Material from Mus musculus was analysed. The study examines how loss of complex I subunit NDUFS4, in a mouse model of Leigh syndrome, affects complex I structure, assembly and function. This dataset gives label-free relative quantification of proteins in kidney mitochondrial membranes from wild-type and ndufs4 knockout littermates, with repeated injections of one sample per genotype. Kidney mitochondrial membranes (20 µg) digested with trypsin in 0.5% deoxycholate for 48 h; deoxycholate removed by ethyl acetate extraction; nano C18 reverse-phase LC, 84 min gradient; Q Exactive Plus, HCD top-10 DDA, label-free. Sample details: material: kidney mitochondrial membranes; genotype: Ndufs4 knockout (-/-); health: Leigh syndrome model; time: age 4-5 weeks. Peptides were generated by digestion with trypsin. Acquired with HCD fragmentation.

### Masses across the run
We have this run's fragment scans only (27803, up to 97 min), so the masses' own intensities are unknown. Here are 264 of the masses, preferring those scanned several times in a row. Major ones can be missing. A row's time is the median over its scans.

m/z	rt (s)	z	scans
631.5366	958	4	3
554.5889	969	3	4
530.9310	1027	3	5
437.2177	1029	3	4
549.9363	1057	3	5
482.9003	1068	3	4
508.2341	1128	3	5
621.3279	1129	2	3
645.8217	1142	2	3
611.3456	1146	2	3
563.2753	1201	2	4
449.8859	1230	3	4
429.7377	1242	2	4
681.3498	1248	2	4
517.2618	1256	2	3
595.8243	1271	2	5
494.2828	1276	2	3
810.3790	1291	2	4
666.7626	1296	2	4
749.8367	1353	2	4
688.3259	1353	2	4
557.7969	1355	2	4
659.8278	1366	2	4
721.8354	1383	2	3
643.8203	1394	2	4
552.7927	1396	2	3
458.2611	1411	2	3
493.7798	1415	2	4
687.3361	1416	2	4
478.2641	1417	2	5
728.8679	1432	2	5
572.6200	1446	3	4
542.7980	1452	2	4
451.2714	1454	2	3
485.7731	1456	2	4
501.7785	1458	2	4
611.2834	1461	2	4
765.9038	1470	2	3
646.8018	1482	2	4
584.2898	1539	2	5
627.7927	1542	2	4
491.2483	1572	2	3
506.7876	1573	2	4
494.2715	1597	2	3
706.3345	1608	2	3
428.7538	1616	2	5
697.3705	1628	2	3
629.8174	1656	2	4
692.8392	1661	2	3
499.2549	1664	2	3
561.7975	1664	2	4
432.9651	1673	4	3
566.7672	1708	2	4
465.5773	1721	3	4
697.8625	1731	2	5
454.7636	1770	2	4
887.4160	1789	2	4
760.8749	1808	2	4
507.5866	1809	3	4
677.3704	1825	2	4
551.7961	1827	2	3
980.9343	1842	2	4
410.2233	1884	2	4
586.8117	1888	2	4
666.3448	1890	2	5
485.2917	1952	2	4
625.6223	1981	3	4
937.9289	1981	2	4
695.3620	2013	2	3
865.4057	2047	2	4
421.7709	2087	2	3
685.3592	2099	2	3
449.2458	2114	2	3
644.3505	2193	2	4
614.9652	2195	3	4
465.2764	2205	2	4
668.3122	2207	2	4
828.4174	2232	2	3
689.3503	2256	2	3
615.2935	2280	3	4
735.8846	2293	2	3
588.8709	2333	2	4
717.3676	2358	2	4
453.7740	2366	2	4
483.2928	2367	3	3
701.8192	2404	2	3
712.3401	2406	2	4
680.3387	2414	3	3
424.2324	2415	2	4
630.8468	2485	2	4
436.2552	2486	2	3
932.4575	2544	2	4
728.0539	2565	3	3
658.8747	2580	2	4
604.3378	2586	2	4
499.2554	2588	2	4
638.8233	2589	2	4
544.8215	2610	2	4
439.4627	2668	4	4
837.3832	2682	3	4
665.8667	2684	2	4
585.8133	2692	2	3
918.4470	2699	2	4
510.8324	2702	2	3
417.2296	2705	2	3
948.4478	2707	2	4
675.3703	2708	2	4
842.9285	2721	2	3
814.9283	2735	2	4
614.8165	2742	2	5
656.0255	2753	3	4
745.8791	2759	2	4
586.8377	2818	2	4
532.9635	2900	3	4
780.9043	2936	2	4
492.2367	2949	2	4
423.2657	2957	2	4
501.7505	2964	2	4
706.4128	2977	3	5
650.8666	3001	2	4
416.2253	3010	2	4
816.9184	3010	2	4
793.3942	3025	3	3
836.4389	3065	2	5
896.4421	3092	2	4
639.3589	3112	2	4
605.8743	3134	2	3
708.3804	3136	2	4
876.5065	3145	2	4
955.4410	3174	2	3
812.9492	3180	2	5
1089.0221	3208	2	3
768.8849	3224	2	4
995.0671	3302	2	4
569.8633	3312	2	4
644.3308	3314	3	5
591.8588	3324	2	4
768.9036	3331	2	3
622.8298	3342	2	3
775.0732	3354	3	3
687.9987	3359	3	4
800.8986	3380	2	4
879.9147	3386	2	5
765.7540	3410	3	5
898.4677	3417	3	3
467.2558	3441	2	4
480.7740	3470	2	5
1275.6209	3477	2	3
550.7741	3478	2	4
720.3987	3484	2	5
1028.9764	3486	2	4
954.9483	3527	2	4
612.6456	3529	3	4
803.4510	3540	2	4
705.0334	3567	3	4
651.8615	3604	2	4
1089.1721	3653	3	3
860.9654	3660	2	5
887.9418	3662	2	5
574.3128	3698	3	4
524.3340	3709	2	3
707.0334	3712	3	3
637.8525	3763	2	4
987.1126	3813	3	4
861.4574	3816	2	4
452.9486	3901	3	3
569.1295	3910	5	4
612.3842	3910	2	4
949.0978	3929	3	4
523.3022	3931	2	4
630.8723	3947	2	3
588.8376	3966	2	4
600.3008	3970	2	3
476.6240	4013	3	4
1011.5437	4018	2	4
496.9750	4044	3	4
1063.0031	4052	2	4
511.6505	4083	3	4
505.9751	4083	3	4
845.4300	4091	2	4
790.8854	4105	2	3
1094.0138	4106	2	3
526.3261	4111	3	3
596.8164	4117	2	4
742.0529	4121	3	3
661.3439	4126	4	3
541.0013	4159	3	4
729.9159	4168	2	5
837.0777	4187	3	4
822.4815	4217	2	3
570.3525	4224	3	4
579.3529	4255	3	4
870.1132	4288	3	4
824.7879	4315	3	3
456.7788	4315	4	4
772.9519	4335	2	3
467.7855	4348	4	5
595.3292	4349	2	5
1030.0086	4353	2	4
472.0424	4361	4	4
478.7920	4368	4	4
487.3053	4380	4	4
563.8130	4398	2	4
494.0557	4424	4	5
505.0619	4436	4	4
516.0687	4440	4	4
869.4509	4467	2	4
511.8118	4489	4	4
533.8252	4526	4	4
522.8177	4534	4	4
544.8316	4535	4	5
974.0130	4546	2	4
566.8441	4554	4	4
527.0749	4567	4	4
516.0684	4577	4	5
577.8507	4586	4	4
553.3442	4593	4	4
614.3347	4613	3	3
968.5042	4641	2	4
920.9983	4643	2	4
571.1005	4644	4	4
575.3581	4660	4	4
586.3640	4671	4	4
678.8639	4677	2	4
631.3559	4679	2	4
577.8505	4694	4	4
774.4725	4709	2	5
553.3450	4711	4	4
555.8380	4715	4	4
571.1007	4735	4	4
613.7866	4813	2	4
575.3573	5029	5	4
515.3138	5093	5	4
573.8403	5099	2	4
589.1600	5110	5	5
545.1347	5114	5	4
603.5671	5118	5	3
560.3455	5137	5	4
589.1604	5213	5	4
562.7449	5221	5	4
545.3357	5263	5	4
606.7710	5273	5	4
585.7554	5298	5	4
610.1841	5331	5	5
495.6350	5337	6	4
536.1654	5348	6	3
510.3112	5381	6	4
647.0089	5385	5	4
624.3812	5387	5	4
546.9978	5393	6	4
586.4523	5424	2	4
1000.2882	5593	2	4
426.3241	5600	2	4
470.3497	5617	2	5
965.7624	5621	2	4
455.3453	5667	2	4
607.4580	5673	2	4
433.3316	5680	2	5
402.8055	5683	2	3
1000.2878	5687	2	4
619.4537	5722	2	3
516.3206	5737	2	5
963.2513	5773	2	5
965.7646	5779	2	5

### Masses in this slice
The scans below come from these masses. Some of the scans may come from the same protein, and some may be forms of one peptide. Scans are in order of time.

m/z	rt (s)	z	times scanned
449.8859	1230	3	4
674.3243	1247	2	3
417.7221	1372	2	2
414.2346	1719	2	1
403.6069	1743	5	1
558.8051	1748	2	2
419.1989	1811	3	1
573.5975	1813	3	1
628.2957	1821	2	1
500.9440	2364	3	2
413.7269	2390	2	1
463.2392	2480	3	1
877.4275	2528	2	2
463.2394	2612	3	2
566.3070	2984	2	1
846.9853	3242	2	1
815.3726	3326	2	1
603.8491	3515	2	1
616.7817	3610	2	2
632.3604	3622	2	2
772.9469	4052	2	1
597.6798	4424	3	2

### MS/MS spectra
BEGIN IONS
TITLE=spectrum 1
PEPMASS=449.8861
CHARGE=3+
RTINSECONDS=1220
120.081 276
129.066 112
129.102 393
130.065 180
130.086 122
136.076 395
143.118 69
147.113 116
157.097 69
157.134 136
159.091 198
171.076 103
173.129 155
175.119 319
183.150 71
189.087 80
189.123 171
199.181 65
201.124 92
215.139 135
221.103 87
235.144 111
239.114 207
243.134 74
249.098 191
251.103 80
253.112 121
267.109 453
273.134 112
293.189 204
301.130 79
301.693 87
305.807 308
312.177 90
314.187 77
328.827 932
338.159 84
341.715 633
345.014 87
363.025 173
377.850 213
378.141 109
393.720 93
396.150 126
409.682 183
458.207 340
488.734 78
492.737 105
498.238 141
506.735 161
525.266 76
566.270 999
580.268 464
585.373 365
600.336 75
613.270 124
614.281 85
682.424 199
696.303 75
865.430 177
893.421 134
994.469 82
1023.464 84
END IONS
Proposed peptide: HEEHERPPFVA, probability 0.99
From: Cytochrome c oxidase subunit 6A1, mitochondrial (Cox6a1, P43024)
Peak assignments: Imm-F at 120.081 | y2 at 189.123 | a2 at 239.114 | b2-H2O at 249.098 | b2 at 267.109 | b3-H2O at 378.141 | b3 at 396.150 | b6^2 at 409.682 | b7^2 at 458.207 | b8^2 at 506.735 | b9^2 at 580.268

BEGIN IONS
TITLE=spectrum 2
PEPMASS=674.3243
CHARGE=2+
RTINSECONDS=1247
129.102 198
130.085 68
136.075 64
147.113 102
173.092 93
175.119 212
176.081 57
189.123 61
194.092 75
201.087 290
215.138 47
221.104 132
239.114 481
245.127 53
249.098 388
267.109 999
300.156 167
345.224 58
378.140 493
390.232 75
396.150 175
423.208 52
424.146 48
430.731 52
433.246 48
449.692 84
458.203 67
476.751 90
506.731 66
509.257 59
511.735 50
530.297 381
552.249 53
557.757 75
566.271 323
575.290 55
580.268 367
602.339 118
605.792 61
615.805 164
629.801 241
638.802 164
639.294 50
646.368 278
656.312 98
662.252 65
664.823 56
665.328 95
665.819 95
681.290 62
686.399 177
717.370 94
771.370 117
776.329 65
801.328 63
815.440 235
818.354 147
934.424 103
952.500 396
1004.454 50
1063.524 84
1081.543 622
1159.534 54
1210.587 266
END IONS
Same neutral mass as scan 1, at another charge and at about the same time. Shared peaks include scan 1's b2, b3, b7^2, b8^2, b9^2 and y2.
Proposed peptide: HEEHERPPFVA, probability 0.99
From: Cytochrome c oxidase subunit 6A1, mitochondrial (Cox6a1, P43024)
Peak assignments: y2 at 189.123 | a2 at 239.114 | int(PF) at 245.127 | b2-H2O at 249.098 | b2 at 267.109 | b3-H2O at 378.140 | b3 at 396.150 | int(HER) at 423.208 | y4 at 433.246 | b7-NH3^2 at 449.692 | b7^2 at 458.203 | y8^2 at 476.751 | b8^2 at 506.731 | y5 at 530.297 | int(EHER) at 552.249 | b9^2 at 580.268 | y10^2 at 605.792 | b10^2 at 629.801 | b5 at 662.252 | p-H2O^2 at 665.328 | p-NH3^2 at 665.819 | y6 at 686.399 | b6-NH3 at 801.328 | y7 at 815.440 | b6 at 818.354 | y8 at 952.500 | y9-H2O at 1063.524 | y9 at 1081.543 | b9 at 1159.534 | y10 at 1210.587

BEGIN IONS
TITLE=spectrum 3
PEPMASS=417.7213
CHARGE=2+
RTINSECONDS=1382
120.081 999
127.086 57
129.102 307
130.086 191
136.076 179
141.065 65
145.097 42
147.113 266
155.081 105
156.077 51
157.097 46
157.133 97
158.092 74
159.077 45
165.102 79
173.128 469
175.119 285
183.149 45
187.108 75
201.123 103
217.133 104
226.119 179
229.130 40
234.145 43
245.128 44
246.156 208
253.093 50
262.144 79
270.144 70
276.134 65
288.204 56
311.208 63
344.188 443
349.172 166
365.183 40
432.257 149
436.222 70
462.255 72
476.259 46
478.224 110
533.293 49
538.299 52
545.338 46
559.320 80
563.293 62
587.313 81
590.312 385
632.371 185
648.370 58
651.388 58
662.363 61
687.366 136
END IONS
Proposed peptide: FPGAISDK, probability 0.99
From: D-beta-hydroxybutyrate dehydrogenase, mitochondrial (Bdh1, Q80XN0)
Peak assignments: Imm-F at 120.081 | int(PG-CO) at 127.086 | y1-H2O at 129.102 | y1-NH3 at 130.086 | y1 at 147.113 | int(PG) at 155.081 | int(IS-CO) at 173.128 | int(IS) at 201.123 | a2 at 217.133 | int(PGA) at 226.119 | b2 at 245.128 | y7^2 at 344.188 | y3 at 349.172 | y4 at 462.255 | y5 at 533.293 | y6 at 590.312 | y7 at 687.366

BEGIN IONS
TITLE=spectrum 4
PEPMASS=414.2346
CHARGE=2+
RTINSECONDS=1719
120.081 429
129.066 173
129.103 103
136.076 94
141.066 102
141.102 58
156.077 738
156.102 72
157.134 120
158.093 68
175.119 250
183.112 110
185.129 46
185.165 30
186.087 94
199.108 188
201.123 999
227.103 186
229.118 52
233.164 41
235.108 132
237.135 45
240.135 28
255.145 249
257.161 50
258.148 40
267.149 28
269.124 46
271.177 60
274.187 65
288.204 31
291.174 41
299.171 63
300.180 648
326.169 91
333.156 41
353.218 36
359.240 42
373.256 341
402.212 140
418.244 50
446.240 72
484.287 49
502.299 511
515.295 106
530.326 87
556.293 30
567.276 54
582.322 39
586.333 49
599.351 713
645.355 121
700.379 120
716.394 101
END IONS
Proposed peptide: DLPEVVR, probability 0.98
From: D-beta-hydroxybutyrate dehydrogenase, mitochondrial (Bdh1, Q80XN0)
Peak assignments: y1-NH3 at 158.093 | y1 at 175.119 | int(PE-CO) at 199.108 | a2 at 201.123 | int(PE) at 227.103 | b2 at 229.118 | y2-NH3 at 257.161 | y2 at 274.187 | y5-H2O^2 at 291.174 | y5^2 at 300.180 | b3 at 326.169 | y3 at 373.256 | y4-H2O at 484.287 | y4 at 502.299 | y5-NH3 at 582.322 | y5 at 599.351

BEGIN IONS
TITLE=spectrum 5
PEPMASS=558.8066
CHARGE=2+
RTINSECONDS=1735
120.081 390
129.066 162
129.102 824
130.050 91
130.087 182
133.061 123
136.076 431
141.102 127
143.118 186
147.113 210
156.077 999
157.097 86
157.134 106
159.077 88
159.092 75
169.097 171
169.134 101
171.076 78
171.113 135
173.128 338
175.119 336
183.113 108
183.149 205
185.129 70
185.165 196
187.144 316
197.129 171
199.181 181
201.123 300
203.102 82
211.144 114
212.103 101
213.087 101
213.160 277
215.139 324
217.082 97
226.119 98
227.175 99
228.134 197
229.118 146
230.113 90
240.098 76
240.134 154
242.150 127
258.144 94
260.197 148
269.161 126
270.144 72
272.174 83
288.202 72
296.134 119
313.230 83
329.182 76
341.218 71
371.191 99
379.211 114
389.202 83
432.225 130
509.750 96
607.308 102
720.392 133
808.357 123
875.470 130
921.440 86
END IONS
Proposed peptide: GAISDKIYIH, probability 0.99
From: D-beta-hydroxybutyrate dehydrogenase, mitochondrial (Bdh1, Q80XN0)
Peak assignments: b2 at 129.066 | Imm-Y at 136.076 | y1 at 156.077 | b3 at 242.150 | y2 at 269.161 | b4 at 329.182 | y3 at 432.225 | y7 at 875.470

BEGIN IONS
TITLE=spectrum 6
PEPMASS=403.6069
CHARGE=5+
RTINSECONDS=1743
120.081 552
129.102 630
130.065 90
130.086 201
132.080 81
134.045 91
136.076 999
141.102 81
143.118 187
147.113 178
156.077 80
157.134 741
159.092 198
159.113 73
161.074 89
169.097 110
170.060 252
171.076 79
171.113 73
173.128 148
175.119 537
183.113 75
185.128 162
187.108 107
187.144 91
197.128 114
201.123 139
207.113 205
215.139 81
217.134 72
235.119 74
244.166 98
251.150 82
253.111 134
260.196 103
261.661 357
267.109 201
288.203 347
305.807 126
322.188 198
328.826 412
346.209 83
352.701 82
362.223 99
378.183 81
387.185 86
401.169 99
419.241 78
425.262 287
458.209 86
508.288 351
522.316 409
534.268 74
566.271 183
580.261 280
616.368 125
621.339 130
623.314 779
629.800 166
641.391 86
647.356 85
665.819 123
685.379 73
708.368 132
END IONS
Relative to scan 2, the neutral mass is about 666.36 Da heavier. Shared peaks include scan 2's b2, b7^2 and b10^2.
Proposed peptide: HEEHERPPFVAYPHLR, probability 0.99
From: Cytochrome c oxidase subunit 6A1, mitochondrial (Cox6a1, P43024)
Peak assignments: Imm-F at 120.081 | Imm-Y at 136.076 | y1 at 175.119 | y4^2 at 261.661 | b2 at 267.109 | y2 at 288.203 | b7^3 at 305.807 | b9^3 at 387.185 | b6-NH3^2 at 401.169 | y3 at 425.262 | b7^2 at 458.209 | y4 at 522.316 | b10^2 at 629.800 | y5 at 685.379

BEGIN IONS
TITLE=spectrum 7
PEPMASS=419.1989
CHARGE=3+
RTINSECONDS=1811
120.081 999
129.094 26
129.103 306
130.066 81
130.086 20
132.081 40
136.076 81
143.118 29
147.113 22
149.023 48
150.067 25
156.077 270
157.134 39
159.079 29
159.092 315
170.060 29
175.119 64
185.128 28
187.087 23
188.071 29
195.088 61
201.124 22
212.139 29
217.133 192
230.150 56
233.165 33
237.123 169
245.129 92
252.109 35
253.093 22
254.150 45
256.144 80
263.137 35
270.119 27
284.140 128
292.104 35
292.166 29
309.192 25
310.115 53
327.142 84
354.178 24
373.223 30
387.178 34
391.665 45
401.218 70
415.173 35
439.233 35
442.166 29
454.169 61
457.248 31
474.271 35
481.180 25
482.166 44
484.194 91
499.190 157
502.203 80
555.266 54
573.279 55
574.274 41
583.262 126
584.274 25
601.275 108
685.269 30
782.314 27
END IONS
Proposed peptide: TKPFPWGDGNH, probability 0.99
From: Cytochrome c oxidase subunit 6A1, mitochondrial (Cox6a1, P43024)
Peak assignments: Imm-F at 120.081 | y1 at 156.077 | Imm-W at 159.092 | b2-H2O at 212.139 | int(PF-CO) at 217.133 | b2 at 230.150 | int(PF) at 245.129 | y2-H2O at 252.109 | y2-NH3 at 253.093 | int(PW-CO) at 256.144 | y2 at 270.119 | int(PW) at 284.140 | b3-H2O at 309.192 | y3-NH3 at 310.115 | y3 at 327.142 | int(KPF) at 373.223 | y7^2 at 391.665 | y4 at 442.166 | b4-NH3 at 457.248 | b4 at 474.271 | y5-H2O at 481.180 | y5-NH3 at 482.166 | y5 at 499.190 | y6 at 685.269 | y7 at 782.314

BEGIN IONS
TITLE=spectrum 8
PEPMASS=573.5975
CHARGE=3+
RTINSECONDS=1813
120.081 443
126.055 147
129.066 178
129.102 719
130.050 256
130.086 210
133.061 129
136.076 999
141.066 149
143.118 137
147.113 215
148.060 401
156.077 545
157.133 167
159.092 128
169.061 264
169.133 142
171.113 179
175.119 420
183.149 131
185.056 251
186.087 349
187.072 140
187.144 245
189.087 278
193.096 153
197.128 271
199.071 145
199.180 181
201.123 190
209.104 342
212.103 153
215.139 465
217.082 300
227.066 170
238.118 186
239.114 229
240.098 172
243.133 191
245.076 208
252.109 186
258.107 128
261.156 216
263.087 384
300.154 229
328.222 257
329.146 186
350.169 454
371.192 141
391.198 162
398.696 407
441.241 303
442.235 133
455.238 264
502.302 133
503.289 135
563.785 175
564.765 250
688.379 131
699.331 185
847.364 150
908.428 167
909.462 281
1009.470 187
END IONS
Proposed peptide: HNPHVNPLPTGYEDE, probability 0.90
From: Cytochrome c oxidase subunit 6A1, mitochondrial (Cox6a1, P43024)
Peak assignments: y1-H2O at 130.050 | Imm-Y at 136.076 | y1 at 148.060 | y2-H2O at 245.076 | b2 at 252.109 | y2 at 263.087 | b6^2 at 350.169 | b7^2 at 398.696 | b8^2 at 455.238 | b6 at 699.331 | b8 at 909.462

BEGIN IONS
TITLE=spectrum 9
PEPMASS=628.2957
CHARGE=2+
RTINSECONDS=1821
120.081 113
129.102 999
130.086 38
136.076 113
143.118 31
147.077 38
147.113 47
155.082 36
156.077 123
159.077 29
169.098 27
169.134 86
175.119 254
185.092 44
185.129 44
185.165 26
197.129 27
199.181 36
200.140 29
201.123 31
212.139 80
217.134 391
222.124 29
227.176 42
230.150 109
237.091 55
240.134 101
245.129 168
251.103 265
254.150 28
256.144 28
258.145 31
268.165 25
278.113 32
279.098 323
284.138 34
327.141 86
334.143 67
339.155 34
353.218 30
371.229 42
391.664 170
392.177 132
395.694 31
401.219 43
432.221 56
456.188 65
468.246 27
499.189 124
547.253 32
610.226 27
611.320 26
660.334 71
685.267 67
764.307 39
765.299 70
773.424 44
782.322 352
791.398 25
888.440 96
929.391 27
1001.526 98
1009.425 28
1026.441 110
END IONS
The same neutral mass as scan 7, in a different charge state and at about the same time. Shared peaks include scan 7's b2, y1, y3, y5, y6, y7 and y7^2.
Proposed peptide: TKPFPWGDGNH, probability 0.95
From: Cytochrome c oxidase subunit 6A1, mitochondrial (Cox6a1, P43024)
Peak assignments: Imm-F at 120.081 | y1 at 156.077 | b2-H2O at 212.139 | b2 at 230.150 | y3 at 327.141 | y7^2 at 391.664 | int(PWGD) at 456.188 | y5 at 499.189 | y6 at 685.267 | y7-H2O at 764.307 | y7-NH3 at 765.299 | y7 at 782.322 | y8 at 929.391 | y9-NH3 at 1009.425 | y9 at 1026.441

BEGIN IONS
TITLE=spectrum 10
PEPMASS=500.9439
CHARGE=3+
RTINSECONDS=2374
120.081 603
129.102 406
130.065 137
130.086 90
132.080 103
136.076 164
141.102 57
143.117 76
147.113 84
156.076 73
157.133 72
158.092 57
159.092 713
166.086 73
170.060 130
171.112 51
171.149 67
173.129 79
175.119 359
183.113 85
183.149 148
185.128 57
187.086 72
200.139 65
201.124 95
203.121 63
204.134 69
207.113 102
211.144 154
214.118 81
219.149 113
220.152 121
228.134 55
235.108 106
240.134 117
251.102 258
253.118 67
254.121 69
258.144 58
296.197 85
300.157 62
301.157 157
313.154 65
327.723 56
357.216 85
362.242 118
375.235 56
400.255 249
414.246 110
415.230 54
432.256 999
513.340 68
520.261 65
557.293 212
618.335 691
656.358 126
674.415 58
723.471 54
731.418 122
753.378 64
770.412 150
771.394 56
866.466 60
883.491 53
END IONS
Proposed peptide: KEVAEVNLWGTVR, probability 0.99
From: D-beta-hydroxybutyrate dehydrogenase, mitochondrial (Bdh1, Q80XN0)
Peak assignments: int(VA-CO) at 143.117 | y1-NH3 at 158.092 | Imm-W at 159.092 | int(VA) at 171.112 | int(TV-CO) at 173.129 | y1 at 175.119 | int(TV-H2O) at 183.113 | int(NL-CO) at 200.139 | int(TV) at 201.124 | int(VN) at 214.118 | int(NL) at 228.134 | b2-H2O at 240.134 | b2 at 258.144 | int(EVA) at 300.157 | y5-NH3^2 at 301.157 | b3 at 357.216 | y3 at 375.235 | y4-H2O at 414.246 | y4-NH3 at 415.230 | y4 at 432.256 | b5 at 557.293 | y5 at 618.335 | b6 at 656.358 | y6 at 731.418 | b7-NH3 at 753.378 | b8-NH3 at 866.466 | b8 at 883.491

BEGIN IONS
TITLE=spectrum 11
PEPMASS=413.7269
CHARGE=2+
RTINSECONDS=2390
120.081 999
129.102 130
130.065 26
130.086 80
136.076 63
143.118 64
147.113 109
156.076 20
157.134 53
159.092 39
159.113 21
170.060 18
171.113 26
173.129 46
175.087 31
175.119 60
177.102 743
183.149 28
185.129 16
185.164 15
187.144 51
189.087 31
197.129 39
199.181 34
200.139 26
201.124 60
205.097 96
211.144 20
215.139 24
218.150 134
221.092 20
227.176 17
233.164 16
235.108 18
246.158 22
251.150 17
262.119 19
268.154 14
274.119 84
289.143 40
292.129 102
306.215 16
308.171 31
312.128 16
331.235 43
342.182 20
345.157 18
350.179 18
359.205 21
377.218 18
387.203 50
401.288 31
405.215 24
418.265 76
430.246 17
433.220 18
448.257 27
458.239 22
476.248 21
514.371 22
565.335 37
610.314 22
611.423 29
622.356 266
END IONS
Proposed peptide: GFGFSLAK, probability 0.99
From: D-beta-hydroxybutyrate dehydrogenase, mitochondrial (Bdh1, Q80XN0)
Peak assignments: Imm-F at 120.081 | y1-H2O at 129.102 | y1-NH3 at 130.086 | y1 at 147.113 | int(LA-CO) at 157.134 | a2 at 177.102 | int(LA) at 185.129 | y2-H2O at 200.139 | y2-NH3 at 201.124 | b2 at 205.097 | y2 at 218.150 | int(FS) at 235.108 | b3 at 262.119 | int(GFS-H2O) at 274.119 | int(GFS) at 292.129 | y3 at 331.235 | p-NH3^2 at 405.215 | y4 at 418.265 | y5 at 565.335 | y6 at 622.356

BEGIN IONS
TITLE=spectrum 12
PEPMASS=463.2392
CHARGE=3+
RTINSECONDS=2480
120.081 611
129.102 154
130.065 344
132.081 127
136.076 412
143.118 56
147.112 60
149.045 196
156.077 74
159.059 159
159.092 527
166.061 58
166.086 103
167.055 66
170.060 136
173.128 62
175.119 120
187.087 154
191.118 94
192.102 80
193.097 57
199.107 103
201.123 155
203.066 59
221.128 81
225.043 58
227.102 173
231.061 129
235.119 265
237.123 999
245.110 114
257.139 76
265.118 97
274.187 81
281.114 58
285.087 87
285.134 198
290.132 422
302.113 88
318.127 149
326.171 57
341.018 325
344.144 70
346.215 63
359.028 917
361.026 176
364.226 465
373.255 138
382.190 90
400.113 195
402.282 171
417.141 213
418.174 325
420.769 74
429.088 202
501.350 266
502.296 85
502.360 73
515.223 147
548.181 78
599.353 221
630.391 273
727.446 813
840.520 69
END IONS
Proposed peptide: MWDDLPEVVRK, probability 0.99
From: D-beta-hydroxybutyrate dehydrogenase, mitochondrial (Bdh1, Q80XN0)
Peak assignments: y1-H2O at 129.102 | y1 at 147.112 | Imm-W at 159.092 | a2 at 290.132 | b2 at 318.127 | int(DLP) at 326.171 | int(DDL) at 344.144 | y6^2 at 364.226 | y3 at 402.282 | int(WDD) at 417.141 | y7^2 at 420.769 | y4 at 501.350 | b4 at 548.181 | y5 at 630.391 | y6 at 727.446

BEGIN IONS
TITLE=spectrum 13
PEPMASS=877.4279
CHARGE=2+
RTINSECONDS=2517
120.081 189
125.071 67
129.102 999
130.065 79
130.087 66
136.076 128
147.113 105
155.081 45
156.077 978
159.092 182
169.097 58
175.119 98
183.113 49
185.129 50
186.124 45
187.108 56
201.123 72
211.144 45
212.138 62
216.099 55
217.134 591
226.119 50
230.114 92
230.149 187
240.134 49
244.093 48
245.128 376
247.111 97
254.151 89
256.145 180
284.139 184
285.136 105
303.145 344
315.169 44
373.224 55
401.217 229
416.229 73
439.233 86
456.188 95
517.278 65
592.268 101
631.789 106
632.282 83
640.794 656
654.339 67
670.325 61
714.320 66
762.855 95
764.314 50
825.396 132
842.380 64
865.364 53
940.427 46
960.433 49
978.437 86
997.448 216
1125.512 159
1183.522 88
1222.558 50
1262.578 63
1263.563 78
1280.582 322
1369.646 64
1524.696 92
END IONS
Against scan 9, the neutral mass is about 498.26 Da heavier. Shared peaks include scan 9's b2 and y1. Shifted by that mass, divided by the ion's charge: that scan's y3 to 825.396 (y7 here), y5 to 997.448 (y9 here), y6 to 1183.522 (y10 here), y7 to 1280.582 (y11 here), y7^2 to 640.794 (y11^2 here).
Proposed peptide: TKPFPWGDGNHTLFH, probability 0.98
From: Cytochrome c oxidase subunit 6A1, mitochondrial (Cox6a1, P43024)
Peak assignments: Imm-F at 120.081 | y1 at 156.077 | Imm-W at 159.092 | b2-H2O at 212.138 | int(PF-CO) at 217.134 | b2 at 230.149 | int(PF) at 245.128 | int(PW-CO) at 256.145 | int(PW) at 284.139 | y2-H2O at 285.136 | y2 at 303.145 | int(KPF) at 373.224 | y3 at 416.229 | int(PWGD) at 456.188 | y4 at 517.278 | y10^2 at 592.268 | y11-H2O^2 at 631.789 | y11-NH3^2 at 632.282 | y11^2 at 640.794 | y5 at 654.339 | y13^2 at 762.855 | y7 at 825.396 | y8 at 940.427 | y9 at 997.448 | y10 at 1183.522 | y11-H2O at 1262.578 | y11-NH3 at 1263.563 | y11 at 1280.582 | y13 at 1524.696

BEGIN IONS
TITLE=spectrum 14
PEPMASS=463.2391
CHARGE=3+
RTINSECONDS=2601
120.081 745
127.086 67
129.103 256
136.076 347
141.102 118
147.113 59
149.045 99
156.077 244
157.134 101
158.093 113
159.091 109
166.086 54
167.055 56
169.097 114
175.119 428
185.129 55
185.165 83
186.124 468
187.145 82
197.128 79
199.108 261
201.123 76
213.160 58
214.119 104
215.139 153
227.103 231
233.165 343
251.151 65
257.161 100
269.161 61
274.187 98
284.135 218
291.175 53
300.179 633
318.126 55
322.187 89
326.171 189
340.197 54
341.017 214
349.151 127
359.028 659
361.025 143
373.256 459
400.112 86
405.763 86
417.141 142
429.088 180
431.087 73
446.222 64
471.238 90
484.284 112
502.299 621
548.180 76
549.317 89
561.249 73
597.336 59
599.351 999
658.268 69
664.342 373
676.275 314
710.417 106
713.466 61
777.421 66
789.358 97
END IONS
Relative to scan 4, the neutral mass is about 560.24 Da heavier. Recurring here: that scan's y1, y2, y3, y4, y5 and y5^2. Shifted by that mass: that scan's b2 to 789.358 (b6 here).
Proposed peptide: KMWDDLPEVVR, probability 0.99
From: D-beta-hydroxybutyrate dehydrogenase, mitochondrial (Bdh1, Q80XN0)
Peak assignments: y1-NH3 at 158.093 | Imm-W at 159.091 | y1 at 175.119 | y2-NH3 at 257.161 | y2 at 274.187 | y5-H2O^2 at 291.175 | y5^2 at 300.179 | int(DLP) at 326.171 | y3 at 373.256 | int(WDD) at 417.141 | b3 at 446.222 | y4-H2O at 484.284 | y4 at 502.299 | int(MWDD) at 548.180 | b4 at 561.249 | y5 at 599.351 | b5-H2O at 658.268 | b5 at 676.275 | b6 at 789.358

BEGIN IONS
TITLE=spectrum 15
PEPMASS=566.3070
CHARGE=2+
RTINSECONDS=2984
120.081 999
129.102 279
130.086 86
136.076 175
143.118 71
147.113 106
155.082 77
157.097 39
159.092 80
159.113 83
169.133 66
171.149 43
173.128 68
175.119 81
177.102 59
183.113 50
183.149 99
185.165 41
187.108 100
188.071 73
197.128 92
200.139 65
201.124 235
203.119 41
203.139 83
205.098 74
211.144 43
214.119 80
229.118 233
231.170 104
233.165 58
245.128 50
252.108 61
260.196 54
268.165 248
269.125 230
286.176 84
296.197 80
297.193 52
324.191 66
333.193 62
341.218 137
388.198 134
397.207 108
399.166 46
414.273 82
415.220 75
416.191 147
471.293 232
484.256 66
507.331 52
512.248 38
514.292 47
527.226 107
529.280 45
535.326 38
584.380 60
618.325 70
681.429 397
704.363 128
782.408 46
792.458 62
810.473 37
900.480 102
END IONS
Proposed peptide: VSVVEPGNFIA, probability 0.65
From: D-beta-hydroxybutyrate dehydrogenase, mitochondrial (Bdh1, Q80XN0), if the peptide is right
Peak assignments: Imm-F at 120.081 | a2 at 159.113 | b2 at 187.108 | y2 at 203.139 | b3-H2O at 268.165 | int(PGN) at 269.125 | b3 at 286.176 | int(SVVE) at 415.220 | int(PGNF) at 416.191 | b5 at 514.292 | int(PGNFI) at 529.280 | y6 at 618.325 | b8 at 782.408

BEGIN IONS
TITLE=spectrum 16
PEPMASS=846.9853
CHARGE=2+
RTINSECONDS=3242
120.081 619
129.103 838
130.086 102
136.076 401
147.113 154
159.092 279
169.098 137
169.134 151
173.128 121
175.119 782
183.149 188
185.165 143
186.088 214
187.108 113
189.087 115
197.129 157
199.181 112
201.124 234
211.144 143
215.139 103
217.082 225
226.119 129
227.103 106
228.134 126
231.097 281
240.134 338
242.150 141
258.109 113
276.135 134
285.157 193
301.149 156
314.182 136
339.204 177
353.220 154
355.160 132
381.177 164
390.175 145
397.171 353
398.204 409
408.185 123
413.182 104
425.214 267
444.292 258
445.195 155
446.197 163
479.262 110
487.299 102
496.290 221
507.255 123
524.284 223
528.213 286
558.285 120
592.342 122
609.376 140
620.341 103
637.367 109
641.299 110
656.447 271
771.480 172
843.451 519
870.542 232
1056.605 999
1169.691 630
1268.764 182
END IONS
Proposed peptide: [-17.0265]-QKGQVLGEVDLVGIVR, probability 0.99
From: Surfeit locus protein 1 (Surf1, P09925)
Peak assignments: y1 at 175.119 | b2 at 240.134 | int(GQV) at 285.157 | int(KGQ) at 314.182 | b4-NH3 at 408.185 | b4 at 425.214 | y4 at 444.292 | a5 at 496.290 | b5-NH3 at 507.255 | b5 at 524.284 | a6 at 609.376 | b6-NH3 at 620.341 | b6 at 637.367 | y6 at 656.447 | y7 at 771.480 | y8 at 870.542 | y10 at 1056.605 | y11 at 1169.691 | y12 at 1268.764

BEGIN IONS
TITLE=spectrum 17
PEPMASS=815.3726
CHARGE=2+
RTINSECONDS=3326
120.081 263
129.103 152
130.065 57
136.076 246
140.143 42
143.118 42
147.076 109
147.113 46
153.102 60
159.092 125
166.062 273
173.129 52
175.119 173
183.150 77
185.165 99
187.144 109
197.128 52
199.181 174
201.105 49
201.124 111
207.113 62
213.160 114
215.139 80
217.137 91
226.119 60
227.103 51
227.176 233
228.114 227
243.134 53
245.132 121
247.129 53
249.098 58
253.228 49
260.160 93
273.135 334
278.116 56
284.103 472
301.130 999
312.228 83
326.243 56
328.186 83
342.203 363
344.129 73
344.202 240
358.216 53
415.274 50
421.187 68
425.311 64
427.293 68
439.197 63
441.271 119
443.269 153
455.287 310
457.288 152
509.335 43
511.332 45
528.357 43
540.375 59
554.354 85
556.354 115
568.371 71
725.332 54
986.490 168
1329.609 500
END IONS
Proposed peptide: YHPMDYYWWLR, probability 0.90
From: D-beta-hydroxybutyrate dehydrogenase, mitochondrial (Bdh1, Q80XN0)
Peak assignments: Imm-Y at 136.076 | Imm-W at 159.092 | y1 at 175.119 | a2 at 273.135 | b2 at 301.130 | int(PMD) at 344.129 | y10-NH3^2 at 725.332 | y6 at 986.490 | y9 at 1329.609

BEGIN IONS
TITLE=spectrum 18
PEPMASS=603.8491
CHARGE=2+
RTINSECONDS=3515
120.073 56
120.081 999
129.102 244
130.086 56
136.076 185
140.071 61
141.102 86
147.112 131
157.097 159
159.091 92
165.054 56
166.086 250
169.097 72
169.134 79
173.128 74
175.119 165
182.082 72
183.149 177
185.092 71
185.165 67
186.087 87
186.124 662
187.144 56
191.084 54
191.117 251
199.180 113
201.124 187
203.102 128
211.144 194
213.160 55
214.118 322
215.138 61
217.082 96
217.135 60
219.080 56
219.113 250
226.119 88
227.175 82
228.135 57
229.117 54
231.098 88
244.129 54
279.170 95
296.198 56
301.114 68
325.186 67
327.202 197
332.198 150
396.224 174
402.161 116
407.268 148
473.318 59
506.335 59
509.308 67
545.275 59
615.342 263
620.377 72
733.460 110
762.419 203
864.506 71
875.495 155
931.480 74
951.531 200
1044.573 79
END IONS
Proposed peptide: VGVSMLNVFLK, probability 0.99
From: Cytochrome c oxidase subunit 6A1, mitochondrial (Cox6a1, P43024)
Peak assignments: Imm-F at 120.081 | a2 at 129.102 | y1-NH3 at 130.086 | y1 at 147.112 | b2 at 157.097 | int(GVS-H2O) at 226.119 | int(GVS) at 244.129 | b4-H2O at 325.186 | int(LNV) at 327.202 | y3 at 407.268 | y4 at 506.335 | y5 at 620.377 | y6 at 733.460 | y7 at 864.506 | y8 at 951.531

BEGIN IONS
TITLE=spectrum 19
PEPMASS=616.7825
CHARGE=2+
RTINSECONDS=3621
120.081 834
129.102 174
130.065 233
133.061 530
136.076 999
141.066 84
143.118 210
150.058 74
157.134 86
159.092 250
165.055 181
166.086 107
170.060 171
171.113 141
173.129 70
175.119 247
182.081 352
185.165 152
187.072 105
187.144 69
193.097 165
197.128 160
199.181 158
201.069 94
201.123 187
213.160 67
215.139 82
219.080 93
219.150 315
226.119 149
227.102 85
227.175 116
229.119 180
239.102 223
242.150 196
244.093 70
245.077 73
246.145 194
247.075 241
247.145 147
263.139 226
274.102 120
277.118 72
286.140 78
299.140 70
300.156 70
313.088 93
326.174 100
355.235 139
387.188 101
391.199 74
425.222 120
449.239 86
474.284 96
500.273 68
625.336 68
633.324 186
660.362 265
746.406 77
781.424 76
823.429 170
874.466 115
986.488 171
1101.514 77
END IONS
Proposed peptide: MDYYWWLR, probability 0.95
From: D-beta-hydroxybutyrate dehydrogenase, mitochondrial (Bdh1, Q80XN0)
Peak assignments: Imm-Y at 136.076 | Imm-W at 159.092 | y1 at 175.119 | a2 at 219.080 | b2 at 247.075 | y3 at 474.284 | y4 at 660.362 | y5 at 823.429 | y6 at 986.488 | y7 at 1101.514

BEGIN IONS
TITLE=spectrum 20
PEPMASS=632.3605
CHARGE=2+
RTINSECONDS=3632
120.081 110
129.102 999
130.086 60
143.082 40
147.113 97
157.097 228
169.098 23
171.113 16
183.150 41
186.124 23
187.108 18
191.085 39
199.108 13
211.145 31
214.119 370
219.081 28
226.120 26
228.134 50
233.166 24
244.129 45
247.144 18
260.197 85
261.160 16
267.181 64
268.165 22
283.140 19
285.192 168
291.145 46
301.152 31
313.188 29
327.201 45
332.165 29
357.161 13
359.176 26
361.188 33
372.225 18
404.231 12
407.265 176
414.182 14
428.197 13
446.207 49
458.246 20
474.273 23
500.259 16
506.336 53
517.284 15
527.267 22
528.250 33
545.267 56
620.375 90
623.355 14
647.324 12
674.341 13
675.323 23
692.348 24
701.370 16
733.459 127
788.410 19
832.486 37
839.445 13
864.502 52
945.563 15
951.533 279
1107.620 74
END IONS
Compared with scan 18, this peptide measures about 57.02 Da heavier. Recurring here: that scan's y1, y3, y4, y5, y6, y7 and y8. Moved by the same mass: scan 18's b2 to 214.119 (b3 here).
Proposed peptide: GVGVSMLNVFLK, probability 0.99
From: Cytochrome c oxidase subunit 6A1, mitochondrial (Cox6a1, P43024)
Peak assignments: Imm-F at 120.081 | a2 at 129.102 | y1-NH3 at 130.086 | y1 at 147.113 | b2 at 157.097 | int(VS-H2O) at 169.098 | a3 at 186.124 | int(VS) at 187.108 | int(SM-CO) at 191.085 | b3 at 214.119 | int(SM) at 219.081 | int(GVS-H2O) at 226.120 | int(LN) at 228.134 | int(FL-CO) at 233.166 | int(GVS) at 244.129 | int(VF) at 247.144 | y2 at 260.197 | int(FL) at 261.160 | a4 at 285.192 | b4 at 313.188 | int(LNV) at 327.201 | int(SML) at 332.165 | int(MLN) at 359.176 | int(NVF) at 361.188 | y3 at 407.265 | int(SMLN) at 446.207 | int(MLNV) at 458.246 | int(LNVF) at 474.273 | y4 at 506.336 | y5 at 620.375 | p-H2O^2 at 623.355 | y6 at 733.459 | b9-H2O at 839.445 | y7 at 864.502 | y8 at 951.533 | y10 at 1107.620

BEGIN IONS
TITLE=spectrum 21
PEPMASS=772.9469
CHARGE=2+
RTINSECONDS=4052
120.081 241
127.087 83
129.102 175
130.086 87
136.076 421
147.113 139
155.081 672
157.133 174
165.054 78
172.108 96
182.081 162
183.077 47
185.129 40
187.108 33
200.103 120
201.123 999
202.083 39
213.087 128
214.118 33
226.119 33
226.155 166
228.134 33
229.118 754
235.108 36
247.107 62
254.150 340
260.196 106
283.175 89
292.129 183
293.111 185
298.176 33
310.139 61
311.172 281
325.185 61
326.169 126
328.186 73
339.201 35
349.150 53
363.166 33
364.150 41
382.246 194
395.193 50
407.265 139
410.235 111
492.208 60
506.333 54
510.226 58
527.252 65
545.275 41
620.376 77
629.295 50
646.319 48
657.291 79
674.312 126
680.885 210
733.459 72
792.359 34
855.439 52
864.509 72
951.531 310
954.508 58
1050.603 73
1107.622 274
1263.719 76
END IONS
Relative to scan 20, the neutral mass is about 281.17 Da heavier. The peaks in common include that scan's y1, y2, y3, y4, y5, y6, y8 and y10.
Proposed peptide: ALPGVGVSMLNVFLK, probability 0.99
From: Cytochrome c oxidase subunit 6A1, mitochondrial (Cox6a1, P43024)
Peak assignments: Imm-F at 120.081 | y1-H2O at 129.102 | y1-NH3 at 130.086 | y1 at 147.113 | a2 at 157.133 | b2 at 185.129 | int(GVG) at 214.118 | int(PGV) at 254.150 | y2 at 260.196 | int(PGVG) at 311.172 | b4 at 339.201 | y3 at 407.265 | y4 at 506.333 | y5 at 620.376 | y13^2 at 680.885 | y6 at 733.459 | y8 at 951.531 | y9 at 1050.603 | y10 at 1107.622 | y12 at 1263.719

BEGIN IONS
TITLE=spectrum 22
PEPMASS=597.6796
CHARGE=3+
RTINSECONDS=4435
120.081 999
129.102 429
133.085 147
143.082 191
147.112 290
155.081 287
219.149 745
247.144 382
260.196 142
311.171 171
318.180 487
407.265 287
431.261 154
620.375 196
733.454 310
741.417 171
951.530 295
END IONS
Relative to scan 21, this peptide measures about 246.14 Da heavier. Recurring here: scan 21's y1, y2, y3, y5, y6 and y8. Moved by the same mass: scan 21's b2 to 431.261 (b4 here).
Proposed peptide: FVALPGVGVSMLNVFLK, probability 0.99
From: Cytochrome c oxidase subunit 6A1, mitochondrial (Cox6a1, P43024)
Peak assignments: Imm-F at 120.081 | y1-H2O at 129.102 | y1 at 147.112 | int(PG) at 155.081 | a2 at 219.149 | b2 at 247.144 | y2 at 260.196 | int(PGVG) at 311.171 | b3 at 318.180 | y3 at 407.265 | b4 at 431.261 | y5 at 620.375 | y6 at 733.454 | y8 at 951.530

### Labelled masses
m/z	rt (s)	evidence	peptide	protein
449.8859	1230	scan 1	HEEHERPPFVA	Cox6a1
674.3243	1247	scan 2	HEEHERPPFVA	Cox6a1
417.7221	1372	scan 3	FPGAISDK	Bdh1
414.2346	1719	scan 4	DLPEVVR	Bdh1
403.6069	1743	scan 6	HEEHERPPFVAYPHLR	Cox6a1
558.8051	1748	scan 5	GAISDKIYIH	Bdh1
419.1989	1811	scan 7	TKPFPWGDGNH	Cox6a1
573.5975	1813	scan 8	HNPHVNPLPTGYEDE	Cox6a1
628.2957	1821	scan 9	TKPFPWGDGNH	Cox6a1
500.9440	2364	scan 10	KEVAEVNLWGTVR	Bdh1
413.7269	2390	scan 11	GFGFSLAK	Bdh1
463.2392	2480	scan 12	MWDDLPEVVRK	Bdh1
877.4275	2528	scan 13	TKPFPWGDGNHTLFH	Cox6a1
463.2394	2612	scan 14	KMWDDLPEVVR	Bdh1
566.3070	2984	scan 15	VSVVEPGNFIA (uncertain)	Bdh1, if the peptide is right
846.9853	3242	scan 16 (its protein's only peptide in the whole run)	[-17.0265]-QKGQVLGEVDLVGIVR	Surf1 (rests on one peptide)
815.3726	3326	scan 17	YHPMDYYWWLR	Bdh1
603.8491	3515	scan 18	VGVSMLNVFLK	Cox6a1
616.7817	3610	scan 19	MDYYWWLR	Bdh1
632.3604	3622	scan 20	GVGVSMLNVFLK	Cox6a1
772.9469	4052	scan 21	ALPGVGVSMLNVFLK	Cox6a1
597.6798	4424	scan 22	FVALPGVGVSMLNVFLK	Cox6a1

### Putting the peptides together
- Scans 1, 2, 6, 7, 8, 9, 13, 18, 20, 21 and 22: 9 peptides of Cytochrome c oxidase subunit 6A1, mitochondrial (Cox6a1, P43024). These scans cover residues 46-62, 65-80 and 83-111 of its 111 residues.
- Scans 3, 4, 5, 10, 11, 12, 14, 17 and 19: 9 peptides of D-beta-hydroxybutyrate dehydrogenase, mitochondrial (Bdh1, Q80XN0). These scans cover residues 66-73, 162-174, 259-270, 315-325 and 332-343 of its 343 residues. Scan 15 may belong here too.